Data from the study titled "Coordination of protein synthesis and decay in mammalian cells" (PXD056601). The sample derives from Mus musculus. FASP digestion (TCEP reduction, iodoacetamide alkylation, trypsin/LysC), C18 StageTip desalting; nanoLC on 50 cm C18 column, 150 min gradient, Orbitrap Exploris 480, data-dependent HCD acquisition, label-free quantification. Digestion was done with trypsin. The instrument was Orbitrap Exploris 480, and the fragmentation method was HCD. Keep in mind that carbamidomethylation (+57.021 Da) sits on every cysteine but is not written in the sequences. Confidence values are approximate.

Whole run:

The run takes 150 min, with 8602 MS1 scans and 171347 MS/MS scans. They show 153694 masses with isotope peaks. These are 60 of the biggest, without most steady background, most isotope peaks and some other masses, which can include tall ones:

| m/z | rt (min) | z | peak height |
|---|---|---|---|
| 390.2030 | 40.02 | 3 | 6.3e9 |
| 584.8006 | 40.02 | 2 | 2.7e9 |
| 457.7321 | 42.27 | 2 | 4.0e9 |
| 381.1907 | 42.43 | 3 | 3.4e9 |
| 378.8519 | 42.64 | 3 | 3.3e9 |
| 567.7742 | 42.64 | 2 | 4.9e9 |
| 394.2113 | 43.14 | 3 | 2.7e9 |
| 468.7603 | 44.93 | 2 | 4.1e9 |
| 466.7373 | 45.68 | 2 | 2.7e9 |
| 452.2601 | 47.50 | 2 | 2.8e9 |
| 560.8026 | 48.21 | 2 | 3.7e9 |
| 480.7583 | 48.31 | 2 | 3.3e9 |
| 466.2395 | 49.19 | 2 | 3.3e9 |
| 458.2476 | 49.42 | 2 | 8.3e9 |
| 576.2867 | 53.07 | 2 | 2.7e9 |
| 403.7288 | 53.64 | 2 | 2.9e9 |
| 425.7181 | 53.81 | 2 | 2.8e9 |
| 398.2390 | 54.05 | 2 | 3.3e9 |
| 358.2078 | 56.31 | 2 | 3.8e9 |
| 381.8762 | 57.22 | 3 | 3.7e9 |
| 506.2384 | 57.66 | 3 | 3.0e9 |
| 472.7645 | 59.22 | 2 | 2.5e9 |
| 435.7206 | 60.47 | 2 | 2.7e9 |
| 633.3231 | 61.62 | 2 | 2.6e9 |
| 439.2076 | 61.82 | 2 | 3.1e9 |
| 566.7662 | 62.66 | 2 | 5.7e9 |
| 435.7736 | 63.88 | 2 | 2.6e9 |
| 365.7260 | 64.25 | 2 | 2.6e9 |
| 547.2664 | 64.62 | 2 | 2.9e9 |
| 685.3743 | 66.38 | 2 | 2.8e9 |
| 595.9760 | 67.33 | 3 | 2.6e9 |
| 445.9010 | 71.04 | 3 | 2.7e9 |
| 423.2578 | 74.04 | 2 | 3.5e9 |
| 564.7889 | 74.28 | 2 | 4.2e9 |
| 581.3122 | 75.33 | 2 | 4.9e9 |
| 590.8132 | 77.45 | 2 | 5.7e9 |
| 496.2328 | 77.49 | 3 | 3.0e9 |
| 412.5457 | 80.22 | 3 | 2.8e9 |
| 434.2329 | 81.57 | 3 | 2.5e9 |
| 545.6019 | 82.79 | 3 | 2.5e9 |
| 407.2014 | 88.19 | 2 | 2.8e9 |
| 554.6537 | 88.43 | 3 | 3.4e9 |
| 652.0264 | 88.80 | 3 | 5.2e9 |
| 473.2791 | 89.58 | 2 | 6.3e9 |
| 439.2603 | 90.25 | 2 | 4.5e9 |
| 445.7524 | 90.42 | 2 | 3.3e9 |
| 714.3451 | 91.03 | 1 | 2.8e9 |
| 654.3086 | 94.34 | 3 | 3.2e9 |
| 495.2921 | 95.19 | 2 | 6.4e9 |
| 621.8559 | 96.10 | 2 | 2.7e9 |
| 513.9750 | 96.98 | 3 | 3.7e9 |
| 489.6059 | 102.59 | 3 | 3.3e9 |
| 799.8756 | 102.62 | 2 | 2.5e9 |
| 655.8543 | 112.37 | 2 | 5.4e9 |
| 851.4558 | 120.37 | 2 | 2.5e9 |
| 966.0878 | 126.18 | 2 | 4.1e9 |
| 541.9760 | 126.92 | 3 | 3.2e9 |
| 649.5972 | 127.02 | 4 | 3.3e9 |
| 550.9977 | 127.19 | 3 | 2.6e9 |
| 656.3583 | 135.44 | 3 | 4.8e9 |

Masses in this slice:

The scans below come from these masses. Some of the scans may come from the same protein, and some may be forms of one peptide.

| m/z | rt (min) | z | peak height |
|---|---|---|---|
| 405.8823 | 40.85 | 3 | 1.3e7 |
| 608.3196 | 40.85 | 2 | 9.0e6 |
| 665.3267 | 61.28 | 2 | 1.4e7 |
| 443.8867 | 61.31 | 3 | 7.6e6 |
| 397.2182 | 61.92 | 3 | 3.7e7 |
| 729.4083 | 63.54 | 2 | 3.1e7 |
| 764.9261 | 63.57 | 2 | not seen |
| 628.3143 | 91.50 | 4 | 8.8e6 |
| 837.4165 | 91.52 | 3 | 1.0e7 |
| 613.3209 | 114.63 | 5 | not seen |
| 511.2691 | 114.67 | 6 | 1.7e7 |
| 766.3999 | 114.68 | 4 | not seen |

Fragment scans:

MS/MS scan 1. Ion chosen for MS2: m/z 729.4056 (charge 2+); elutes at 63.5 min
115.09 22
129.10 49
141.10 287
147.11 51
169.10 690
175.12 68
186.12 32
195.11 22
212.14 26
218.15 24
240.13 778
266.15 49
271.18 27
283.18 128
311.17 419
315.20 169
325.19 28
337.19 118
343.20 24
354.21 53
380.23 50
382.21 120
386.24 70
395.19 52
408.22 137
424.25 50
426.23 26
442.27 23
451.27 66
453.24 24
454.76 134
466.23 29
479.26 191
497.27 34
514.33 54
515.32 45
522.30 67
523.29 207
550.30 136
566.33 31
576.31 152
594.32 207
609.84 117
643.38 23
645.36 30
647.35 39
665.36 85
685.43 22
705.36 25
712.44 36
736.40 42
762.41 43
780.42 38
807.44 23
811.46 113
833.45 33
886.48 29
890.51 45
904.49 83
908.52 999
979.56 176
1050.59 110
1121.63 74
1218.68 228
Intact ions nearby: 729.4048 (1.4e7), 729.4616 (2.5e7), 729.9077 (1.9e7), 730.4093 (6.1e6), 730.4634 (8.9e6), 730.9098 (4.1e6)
Peptide matches: {"PAAPAAAPPAEKAPAK": 0.99}
Marked peaks: [(147.11, "y1"), (218.15, "y2"), (315.20, "y3"), (386.24, "y4"), (514.33, "y5"), (643.38, "y6"), (811.46, "y8"), (908.52, "y9"), (454.76, "y9^2"), (979.56, "y10"), (1050.59, "y11"), (1121.63, "y12"), (1218.68, "y13"), (609.84, "y13^2"), (645.36, "y14^2"), (169.10, "b2"), (240.13, "b3"), (337.19, "b4"), (408.22, "b5"), (479.26, "b6"), (550.30, "b7"), (647.35, "b8"), (129.10, "y1-18"), (890.51, "y9-18"), (141.10, "a2"), (212.14, "a3"), (380.23, "a5"), (451.27, "a6"), (522.30, "a7"), (195.11, "PP internal"), (266.15, "APP internal"), (311.17, "AAPA internal"), (395.19, "PPAE internal"), (426.23, "PAEK internal"), (497.27, "PAEKA internal"), (523.29, "PPAEK internal"), (594.32, "PPAEKA internal")]

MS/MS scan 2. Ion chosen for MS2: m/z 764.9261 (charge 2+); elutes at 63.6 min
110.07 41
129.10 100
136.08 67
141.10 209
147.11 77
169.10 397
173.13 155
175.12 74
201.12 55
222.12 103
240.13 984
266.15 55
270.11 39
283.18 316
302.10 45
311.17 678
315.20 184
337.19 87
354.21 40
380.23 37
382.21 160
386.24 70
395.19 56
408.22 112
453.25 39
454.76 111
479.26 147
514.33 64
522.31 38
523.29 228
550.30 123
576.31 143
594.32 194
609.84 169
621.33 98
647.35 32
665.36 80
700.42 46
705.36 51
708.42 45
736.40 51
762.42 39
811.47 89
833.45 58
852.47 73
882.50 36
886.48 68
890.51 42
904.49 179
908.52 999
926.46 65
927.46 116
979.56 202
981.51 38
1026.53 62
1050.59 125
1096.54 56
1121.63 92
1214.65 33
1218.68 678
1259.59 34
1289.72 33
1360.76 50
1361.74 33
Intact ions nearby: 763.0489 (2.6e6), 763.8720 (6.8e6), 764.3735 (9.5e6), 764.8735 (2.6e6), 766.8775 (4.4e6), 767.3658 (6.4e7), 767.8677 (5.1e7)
Relative to scan 1, the neutral mass is about 71.04 Da heavier. Shared peaks include scan 1's y8, y9, y9^2, y10, y11, y12, y13 and y13^2. Moved by the same mass: scan 1's b2 to 240.13 (b3 here), b3 to 311.17 (b4 here), b4 to 408.22 (b5 here), b5 to 479.26 (b6 here), b6 to 550.30 (b7 here).
Peptide matches: {"APAAPAAAPPAEKAPAK": 0.99}
Marked peaks: [(147.11, "y1"), (315.20, "y3"), (386.24, "y4"), (514.33, "y5"), (811.47, "y8"), (908.52, "y9"), (454.76, "y9^2"), (979.56, "y10"), (1050.59, "y11"), (1121.63, "y12"), (1218.68, "y13"), (609.84, "y13^2"), (1289.72, "y14"), (1360.76, "y15"), (169.10, "b2"), (240.13, "b3"), (311.17, "b4"), (408.22, "b5"), (479.26, "b6"), (550.30, "b7"), (621.33, "b8"), (886.48, "b11"), (1214.65, "b14"), (129.10, "y1-18"), (201.12, "y2-17"), (890.51, "y9-18"), (222.12, "b3-18"), (647.35, "b15-18^2"), (141.10, "a2"), (283.18, "a4"), (380.23, "a5"), (522.31, "a7"), (266.15, "APP internal"), (337.19, "PAAP internal"), (395.19, "PPAE internal"), (523.29, "PPAEK internal"), (594.32, "PPAEKA internal")]

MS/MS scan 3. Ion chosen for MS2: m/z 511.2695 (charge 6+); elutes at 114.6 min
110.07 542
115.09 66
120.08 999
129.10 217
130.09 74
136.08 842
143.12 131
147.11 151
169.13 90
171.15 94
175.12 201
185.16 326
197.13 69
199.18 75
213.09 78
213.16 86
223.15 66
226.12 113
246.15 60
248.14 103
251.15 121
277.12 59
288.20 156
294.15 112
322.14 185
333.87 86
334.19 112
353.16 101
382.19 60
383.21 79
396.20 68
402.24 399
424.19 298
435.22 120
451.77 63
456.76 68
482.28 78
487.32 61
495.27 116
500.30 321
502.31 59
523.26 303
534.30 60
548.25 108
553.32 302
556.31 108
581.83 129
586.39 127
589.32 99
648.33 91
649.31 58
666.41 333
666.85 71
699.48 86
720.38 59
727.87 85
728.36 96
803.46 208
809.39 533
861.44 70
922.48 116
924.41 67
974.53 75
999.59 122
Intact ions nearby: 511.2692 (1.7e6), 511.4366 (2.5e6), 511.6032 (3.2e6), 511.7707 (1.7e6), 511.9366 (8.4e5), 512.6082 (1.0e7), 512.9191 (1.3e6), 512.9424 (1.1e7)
Peptide matches: {"SGAHAVPQILHMPDFEGLYPVHLAVHAR": 0.99}
Marked peaks: [(175.12, "y1"), (246.15, "y2"), (383.21, "y3"), (482.28, "y4"), (553.32, "y5"), (666.41, "y6"), (803.46, "y7"), (402.24, "y7^2"), (451.77, "y8^2"), (999.59, "y9"), (500.30, "y9^2"), (333.87, "y9^3"), (581.83, "y10^2"), (353.16, "b4"), (424.19, "b5"), (523.26, "b6"), (974.53, "b10"), (556.31, "b11^2"), (727.87, "b14^2"), (396.20, "a5"), (495.27, "a6"), (169.13, "VP-28 internal"), (197.13, "VP internal"), (213.09, "PD internal"), (223.15, "LH-28 internal"), (226.12, "PQ internal"), (251.15, "LH internal"), (277.12, "FE internal"), (382.19, "LHM internal"), (110.07, "immonium H"), (120.08, "immonium F"), (136.08, "immonium Y"), (728.36, "b14^2 isotope")]

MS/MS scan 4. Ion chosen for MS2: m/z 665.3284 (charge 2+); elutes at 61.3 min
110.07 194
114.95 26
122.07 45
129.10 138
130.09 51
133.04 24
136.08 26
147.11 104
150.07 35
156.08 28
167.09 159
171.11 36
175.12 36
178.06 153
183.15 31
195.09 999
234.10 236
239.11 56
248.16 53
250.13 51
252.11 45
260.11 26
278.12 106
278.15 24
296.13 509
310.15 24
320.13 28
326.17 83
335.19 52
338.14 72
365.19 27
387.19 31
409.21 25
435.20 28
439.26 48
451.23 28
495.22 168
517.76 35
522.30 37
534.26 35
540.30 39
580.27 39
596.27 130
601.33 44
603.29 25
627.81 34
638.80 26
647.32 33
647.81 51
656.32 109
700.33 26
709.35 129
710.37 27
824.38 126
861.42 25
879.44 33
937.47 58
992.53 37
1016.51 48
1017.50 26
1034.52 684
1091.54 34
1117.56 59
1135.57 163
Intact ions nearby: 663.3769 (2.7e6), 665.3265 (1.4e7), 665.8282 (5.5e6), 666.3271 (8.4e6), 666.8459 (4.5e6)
Peptide matches: {"GHTPLDLTCSTK": 0.99}
Marked peaks: [(147.11, "y1"), (248.16, "y2"), (335.19, "y3"), (495.22, "y4"), (596.27, "y5"), (709.35, "y6"), (824.38, "y7"), (937.47, "y8"), (1034.52, "y9"), (517.76, "y9^2"), (1135.57, "y10"), (195.09, "b2"), (296.13, "b3"), (129.10, "y1-18"), (130.09, "y1-17"), (1016.51, "y9-18"), (1017.50, "y9-17"), (1117.56, "y10-18"), (627.81, "y11-18^2"), (278.12, "b3-18"), (603.29, "b6-18"), (409.21, "b8-18^2"), (167.09, "a2"), (656.32, "parent-18^2"), (239.11, "HT internal"), (326.17, "PLD internal"), (540.30, "PLDLT internal"), (700.33, "PLDLTC internal"), (110.07, "immonium H"), (133.04, "immonium C(cam)")]

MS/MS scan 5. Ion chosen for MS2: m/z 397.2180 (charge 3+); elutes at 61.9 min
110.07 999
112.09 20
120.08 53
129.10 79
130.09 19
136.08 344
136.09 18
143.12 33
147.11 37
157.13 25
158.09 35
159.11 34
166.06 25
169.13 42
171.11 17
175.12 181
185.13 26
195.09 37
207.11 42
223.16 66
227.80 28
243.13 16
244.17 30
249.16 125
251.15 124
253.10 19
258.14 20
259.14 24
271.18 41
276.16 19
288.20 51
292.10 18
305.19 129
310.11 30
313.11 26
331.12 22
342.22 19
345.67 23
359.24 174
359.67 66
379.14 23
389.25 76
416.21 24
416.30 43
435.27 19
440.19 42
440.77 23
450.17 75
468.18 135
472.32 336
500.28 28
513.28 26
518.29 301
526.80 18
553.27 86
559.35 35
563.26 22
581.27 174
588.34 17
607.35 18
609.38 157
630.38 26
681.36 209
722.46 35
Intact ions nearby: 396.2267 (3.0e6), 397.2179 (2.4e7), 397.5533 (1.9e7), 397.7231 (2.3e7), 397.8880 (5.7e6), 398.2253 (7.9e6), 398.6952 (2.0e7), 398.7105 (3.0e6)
Peptide matches: {"HGDSALHLALR": 0.99}
Marked peaks: [(175.12, "y1"), (288.20, "y2"), (359.24, "y3"), (472.32, "y4"), (609.38, "y5"), (305.19, "y5^2"), (722.46, "y6"), (440.77, "y8^2"), (526.80, "y10^2"), (195.09, "b2"), (310.11, "b3"), (468.18, "b5"), (581.27, "b6"), (359.67, "b7^2"), (416.21, "b8^2"), (158.09, "y1-17"), (271.18, "y2-17"), (342.22, "y3-17"), (292.10, "b3-18"), (379.14, "b4-18"), (450.17, "b5-18"), (563.26, "b6-18"), (440.19, "a5"), (553.27, "a6"), (157.13, "AL-28 internal"), (185.13, "AL internal"), (223.16, "LH-28 internal"), (251.15, "LH internal"), (331.12, "GDSA internal"), (435.27, "ALHL internal"), (110.07, "immonium H"), (112.09, "immonium R-17")]

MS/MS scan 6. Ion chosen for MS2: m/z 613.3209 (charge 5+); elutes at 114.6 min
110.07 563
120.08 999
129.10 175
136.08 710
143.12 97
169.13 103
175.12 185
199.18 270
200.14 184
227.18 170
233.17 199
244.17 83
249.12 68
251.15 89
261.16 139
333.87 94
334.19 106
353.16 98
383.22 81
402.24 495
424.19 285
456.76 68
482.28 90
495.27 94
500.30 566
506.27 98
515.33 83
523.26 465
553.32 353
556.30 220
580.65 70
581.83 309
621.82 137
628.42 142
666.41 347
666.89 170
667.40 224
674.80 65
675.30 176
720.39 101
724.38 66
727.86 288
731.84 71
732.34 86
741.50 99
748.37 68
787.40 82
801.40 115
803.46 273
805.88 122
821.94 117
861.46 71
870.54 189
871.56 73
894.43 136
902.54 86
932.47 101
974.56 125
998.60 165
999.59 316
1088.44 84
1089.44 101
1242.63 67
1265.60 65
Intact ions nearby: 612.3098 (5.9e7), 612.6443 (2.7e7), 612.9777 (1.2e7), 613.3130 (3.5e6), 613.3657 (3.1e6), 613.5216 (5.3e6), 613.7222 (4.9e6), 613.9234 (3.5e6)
Same neutral mass as scan 3, in a different charge state and at about the same time. The peaks in common include that scan's y5, y6, y7, y7^2, y9, y9^2, y9^3 and y10^2.
Peptide matches: {"SGAHAVPQILHMPDFEGLYPVHLAVHAR": 0.99}
Marked peaks: [(175.12, "y1"), (383.22, "y3"), (482.28, "y4"), (553.32, "y5"), (666.41, "y6"), (803.46, "y7"), (402.24, "y7^2"), (902.54, "y8"), (999.59, "y9"), (500.30, "y9^2"), (333.87, "y9^3"), (581.83, "y10^2"), (353.16, "b4"), (424.19, "b5"), (523.26, "b6"), (748.37, "b8"), (861.46, "b9"), (556.30, "b11^2"), (1242.63, "b12"), (621.82, "b12^2"), (727.86, "b14^2"), (801.40, "b15^2"), (894.43, "b17^2"), (495.27, "a6"), (199.18, "IL-28 internal"), (227.18, "IL internal"), (251.15, "LH internal"), (334.19, "PVH internal"), (720.39, "PQILHM internal"), (110.07, "immonium H"), (120.08, "immonium F"), (136.08, "immonium Y")]
Another precursor seems to contribute: NLQEILIGAVR, charge 2, m/z 613.37; its peaks: y5 515.33, y6 628.42, y7 741.50, y8 870.54, y9 998.60

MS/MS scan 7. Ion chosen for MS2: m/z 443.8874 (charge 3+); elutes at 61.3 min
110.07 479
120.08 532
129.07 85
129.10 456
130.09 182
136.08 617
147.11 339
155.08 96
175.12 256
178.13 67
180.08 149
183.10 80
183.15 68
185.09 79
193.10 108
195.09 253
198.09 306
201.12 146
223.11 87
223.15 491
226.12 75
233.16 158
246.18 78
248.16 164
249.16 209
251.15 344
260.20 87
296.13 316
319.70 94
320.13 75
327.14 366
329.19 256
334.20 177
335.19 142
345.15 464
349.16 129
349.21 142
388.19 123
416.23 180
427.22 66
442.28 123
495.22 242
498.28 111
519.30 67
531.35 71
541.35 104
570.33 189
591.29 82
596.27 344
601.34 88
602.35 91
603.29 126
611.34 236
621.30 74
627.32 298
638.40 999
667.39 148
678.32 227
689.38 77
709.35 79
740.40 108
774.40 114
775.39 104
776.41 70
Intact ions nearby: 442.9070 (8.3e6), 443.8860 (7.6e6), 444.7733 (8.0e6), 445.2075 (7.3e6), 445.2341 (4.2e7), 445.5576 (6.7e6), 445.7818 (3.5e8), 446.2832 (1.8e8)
Same neutral mass as scan 4, at another charge and at about the same time. Shared peaks include that scan's b2, b3, y1, y2, y3, y4, y5 and y6.
Peptide matches: {"GHTPLDLTCSTK": 0.99}
Marked peaks: [(147.11, "y1"), (248.16, "y2"), (335.19, "y3"), (495.22, "y4"), (596.27, "y5"), (709.35, "y6"), (195.09, "b2"), (296.13, "b3"), (621.30, "b6"), (129.10, "y1-18"), (130.09, "y1-17"), (603.29, "b6-18"), (427.22, "TPLD internal"), (110.07, "immonium H")]

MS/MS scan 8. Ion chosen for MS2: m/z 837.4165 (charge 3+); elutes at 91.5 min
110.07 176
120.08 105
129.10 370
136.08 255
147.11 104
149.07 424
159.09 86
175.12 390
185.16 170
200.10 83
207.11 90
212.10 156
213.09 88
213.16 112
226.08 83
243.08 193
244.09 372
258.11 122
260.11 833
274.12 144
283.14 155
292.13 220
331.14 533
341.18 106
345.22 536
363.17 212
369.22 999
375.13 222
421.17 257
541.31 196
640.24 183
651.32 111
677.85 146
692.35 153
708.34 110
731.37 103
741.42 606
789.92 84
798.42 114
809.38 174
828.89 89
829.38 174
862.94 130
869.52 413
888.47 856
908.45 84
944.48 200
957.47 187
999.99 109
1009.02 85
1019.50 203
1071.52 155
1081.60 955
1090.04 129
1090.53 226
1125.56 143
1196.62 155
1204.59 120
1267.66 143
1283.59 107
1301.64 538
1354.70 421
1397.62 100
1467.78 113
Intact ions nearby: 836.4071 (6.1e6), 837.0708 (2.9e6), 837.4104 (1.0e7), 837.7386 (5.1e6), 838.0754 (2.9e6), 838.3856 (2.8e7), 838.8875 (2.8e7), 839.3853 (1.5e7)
Peptide matches: {"ICNYEGPAKIEVDLVTHSDPPR": 0.90}
Marked peaks: [(175.12, "y1"), (369.22, "y3"), (708.34, "y6"), (809.38, "y7"), (908.45, "y8"), (274.12, "b2"), (1071.52, "b19^2"), (110.07, "immonium H"), (136.08, "immonium Y")]
Another precursor seems to contribute: QDMPNAMPVSELTDK, charge 2, m/z 838.39; its peaks: y1 147.11, b2 244.09, b3 375.13, y6 692.35, y8 888.47, y9 1019.50, y11 1204.59, y12 1301.64

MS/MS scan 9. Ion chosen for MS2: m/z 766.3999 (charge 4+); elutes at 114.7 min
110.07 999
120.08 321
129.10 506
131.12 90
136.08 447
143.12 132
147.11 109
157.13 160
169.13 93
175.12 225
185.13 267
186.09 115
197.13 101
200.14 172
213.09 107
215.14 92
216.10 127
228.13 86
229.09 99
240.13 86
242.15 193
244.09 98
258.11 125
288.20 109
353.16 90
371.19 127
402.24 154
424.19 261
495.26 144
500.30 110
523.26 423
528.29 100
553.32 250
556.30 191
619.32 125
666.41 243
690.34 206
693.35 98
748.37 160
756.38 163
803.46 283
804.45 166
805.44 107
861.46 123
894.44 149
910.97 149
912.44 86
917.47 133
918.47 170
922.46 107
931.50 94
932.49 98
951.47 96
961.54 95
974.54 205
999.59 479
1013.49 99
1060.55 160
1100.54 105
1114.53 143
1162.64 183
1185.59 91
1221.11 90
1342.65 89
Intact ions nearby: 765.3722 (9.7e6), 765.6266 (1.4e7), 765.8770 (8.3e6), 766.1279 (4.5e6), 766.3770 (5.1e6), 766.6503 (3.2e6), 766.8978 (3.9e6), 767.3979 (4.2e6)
The same neutral mass as scan 6, in a different charge state and at about the same time. Recurring here: scan 6's b17^2, y1, y5, y6, y7, y7^2, y9 and y9^2.
Peptide matches: {"SGAHAVPQILHMPDFEGLYPVHLAVHAR": 0.99}
Marked peaks: [(175.12, "y1"), (553.32, "y5"), (666.41, "y6"), (803.46, "y7"), (402.24, "y7^2"), (999.59, "y9"), (500.30, "y9^2"), (1162.64, "y10"), (910.97, "y16^2"), (216.10, "b3"), (353.16, "b4"), (424.19, "b5"), (523.26, "b6"), (748.37, "b8"), (861.46, "b9"), (974.54, "b10"), (556.30, "b11^2"), (894.44, "b17^2"), (495.26, "a6"), (157.13, "LA-28 internal"), (169.13, "VP-28 internal"), (185.13, "LA internal"), (197.13, "VP internal"), (213.09, "PD internal"), (242.15, "QI internal"), (110.07, "immonium H"), (120.08, "immonium F"), (136.08, "immonium Y")]

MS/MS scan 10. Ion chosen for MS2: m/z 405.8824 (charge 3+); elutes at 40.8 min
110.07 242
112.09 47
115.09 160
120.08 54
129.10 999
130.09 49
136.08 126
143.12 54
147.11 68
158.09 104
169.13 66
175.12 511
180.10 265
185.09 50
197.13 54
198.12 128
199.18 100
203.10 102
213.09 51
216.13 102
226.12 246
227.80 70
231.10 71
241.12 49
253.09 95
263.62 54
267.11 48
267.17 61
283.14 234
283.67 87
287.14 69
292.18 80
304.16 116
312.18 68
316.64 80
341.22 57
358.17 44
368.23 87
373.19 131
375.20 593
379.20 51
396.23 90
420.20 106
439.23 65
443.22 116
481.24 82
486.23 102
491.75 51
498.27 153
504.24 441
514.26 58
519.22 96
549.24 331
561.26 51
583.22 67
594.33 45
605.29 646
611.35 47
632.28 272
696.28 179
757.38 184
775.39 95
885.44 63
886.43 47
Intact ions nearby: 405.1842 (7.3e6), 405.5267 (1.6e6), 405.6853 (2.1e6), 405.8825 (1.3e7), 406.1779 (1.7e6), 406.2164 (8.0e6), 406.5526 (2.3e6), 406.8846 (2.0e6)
Peptide matches: {"SKPQGLTEAER": 0.85, "KSPQGLTEAER": 0.10}
The order of two neighbouring residues is in doubt.
Marked peaks (top candidate): [(175.12, "y1"), (304.16, "y2"), (375.20, "y3"), (504.24, "y4"), (605.29, "y5"), (775.39, "y7"), (216.13, "b2"), (498.27, "b5"), (611.35, "b6"), (158.09, "y1-17"), (287.14, "y2-17"), (358.17, "y3-17"), (486.23, "y4-18"), (757.38, "y7-18"), (885.44, "y8-18"), (886.43, "y8-17"), (443.22, "y8-18^2"), (491.75, "y9-18^2"), (198.12, "b2-18"), (481.24, "b5-17"), (241.12, "b5-17^2"), (594.33, "b6-17"), (203.10, "TE-28 internal"), (213.09, "TE-18 internal"), (226.12, "PQ internal"), (231.10, "TE internal"), (283.14, "PQG internal"), (396.23, "PQGL internal"), (112.09, "immonium R-17")]

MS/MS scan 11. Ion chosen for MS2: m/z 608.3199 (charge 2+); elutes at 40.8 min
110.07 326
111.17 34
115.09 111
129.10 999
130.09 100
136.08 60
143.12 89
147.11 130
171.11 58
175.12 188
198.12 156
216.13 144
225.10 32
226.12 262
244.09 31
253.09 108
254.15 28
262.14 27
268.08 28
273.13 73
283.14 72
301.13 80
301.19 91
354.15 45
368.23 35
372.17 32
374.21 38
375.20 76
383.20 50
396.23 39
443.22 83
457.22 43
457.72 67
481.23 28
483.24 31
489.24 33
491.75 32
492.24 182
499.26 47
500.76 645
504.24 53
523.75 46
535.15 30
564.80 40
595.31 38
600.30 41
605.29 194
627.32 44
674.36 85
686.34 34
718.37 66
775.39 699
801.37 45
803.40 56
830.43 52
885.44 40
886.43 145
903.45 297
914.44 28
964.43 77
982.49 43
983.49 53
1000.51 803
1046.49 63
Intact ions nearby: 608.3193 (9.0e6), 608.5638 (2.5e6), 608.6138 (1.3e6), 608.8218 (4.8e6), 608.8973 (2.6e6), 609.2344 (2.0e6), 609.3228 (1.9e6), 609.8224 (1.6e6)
The same neutral mass as scan 10, at another charge and at about the same time. Recurring here: that scan's b2, y1, y3, y4, y5 and y7.
Peptide matches: {"SKPQGLTEAER": 0.99}
Marked peaks: [(175.12, "y1"), (375.20, "y3"), (504.24, "y4"), (605.29, "y5"), (718.37, "y6"), (775.39, "y7"), (903.45, "y8"), (1000.51, "y9"), (500.76, "y9^2"), (564.80, "y10^2"), (216.13, "b2"), (885.44, "y8-18"), (886.43, "y8-17"), (443.22, "y8-18^2"), (982.49, "y9-18"), (491.75, "y9-18^2"), (492.24, "y9-17^2"), (198.12, "b2-18"), (143.12, "GL-28 internal"), (171.11, "GL internal"), (226.12, "PQ internal"), (283.14, "PQG internal"), (396.23, "PQGL internal"), (983.49, "y9-18 isotope")]

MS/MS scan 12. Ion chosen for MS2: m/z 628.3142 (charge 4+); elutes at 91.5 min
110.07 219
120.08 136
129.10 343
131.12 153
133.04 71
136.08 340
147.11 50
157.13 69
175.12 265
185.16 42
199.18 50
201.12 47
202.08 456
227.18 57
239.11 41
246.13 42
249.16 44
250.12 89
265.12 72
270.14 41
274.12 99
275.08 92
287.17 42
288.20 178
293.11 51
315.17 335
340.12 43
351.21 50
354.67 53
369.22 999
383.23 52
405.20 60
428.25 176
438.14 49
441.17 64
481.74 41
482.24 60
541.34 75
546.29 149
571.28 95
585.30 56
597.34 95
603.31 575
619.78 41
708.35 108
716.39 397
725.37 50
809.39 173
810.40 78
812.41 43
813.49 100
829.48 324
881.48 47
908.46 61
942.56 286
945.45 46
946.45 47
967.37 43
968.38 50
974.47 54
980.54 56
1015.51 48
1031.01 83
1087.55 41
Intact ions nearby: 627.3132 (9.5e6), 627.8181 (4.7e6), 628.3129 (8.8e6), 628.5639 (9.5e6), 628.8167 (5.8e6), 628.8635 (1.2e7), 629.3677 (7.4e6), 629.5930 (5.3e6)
Same neutral mass as scan 8, in a different charge state and at about the same time. Shared peaks include scan 8's b2, y1, y3, y6, y7 and y8.
Peptide matches: {"ICNYEGPAKIEVDLVTHSDPPR": 0.90}
Marked peaks: [(175.12, "y1"), (369.22, "y3"), (571.28, "y5"), (708.35, "y6"), (354.67, "y6^2"), (809.39, "y7"), (405.20, "y7^2"), (908.46, "y8"), (274.12, "b2"), (351.21, "y3-18"), (246.13, "a2"), (340.12, "HSD internal"), (438.14, "CNY internal"), (441.17, "THSD internal"), (110.07, "immonium H"), (133.04, "immonium C(cam)"), (136.08, "immonium Y")]
Another precursor seems to contribute: SNILLLGPTGSGK, charge 2, m/z 628.86; its peaks: y1 147.11, b2 202.08, b3 315.17, b4 428.25, b5 541.34, y6 546.29, y7 603.31, y8 716.39, y9 829.48, y10 942.56

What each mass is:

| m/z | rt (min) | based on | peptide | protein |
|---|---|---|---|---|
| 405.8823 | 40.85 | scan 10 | SKPQGLTEAER | Nfkb2 |
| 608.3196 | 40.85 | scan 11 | SKPQGLTEAER | Nfkb2 |
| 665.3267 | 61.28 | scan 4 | GHTPLDLTCSTK | Nfkb2 |
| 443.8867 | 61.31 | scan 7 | GHTPLDLTCSTK | Nfkb2 |
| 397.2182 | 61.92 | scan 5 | HGDSALHLALR | Nfkb2 |
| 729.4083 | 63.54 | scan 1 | PAAPAAAPPAEKAPAK | H1-2 |
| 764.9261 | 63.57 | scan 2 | APAAPAAAPPAEKAPAK | H1-2 |
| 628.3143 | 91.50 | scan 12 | ICNYEGPAKIEVDLVTHSDPPR | Nfkb2 |
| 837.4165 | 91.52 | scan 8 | ICNYEGPAKIEVDLVTHSDPPR | Nfkb2 |
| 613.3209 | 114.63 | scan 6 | SGAHAVPQILHMPDFEGLYPVHLAVHAR | Nfkb2 |
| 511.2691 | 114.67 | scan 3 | SGAHAVPQILHMPDFEGLYPVHLAVHAR | Nfkb2 |
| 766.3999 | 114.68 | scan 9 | SGAHAVPQILHMPDFEGLYPVHLAVHAR | Nfkb2 |

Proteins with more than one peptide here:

- Scans 1 and 2: 2 peptides of Histone H1.2 (H1-2, P15864). These scans cover residues 5-21 of its 212 residues.
- Scans 3, 4, 5, 6, 7, 8, 9, 10, 11 and 12: 5 peptides of Nuclear factor NF-kappa-B p100 subunit (Nfkb2, Q9WTK5). These scans cover residues 82-103, 161-171, 559-569, 584-611 and 730-741 of its 899 residues.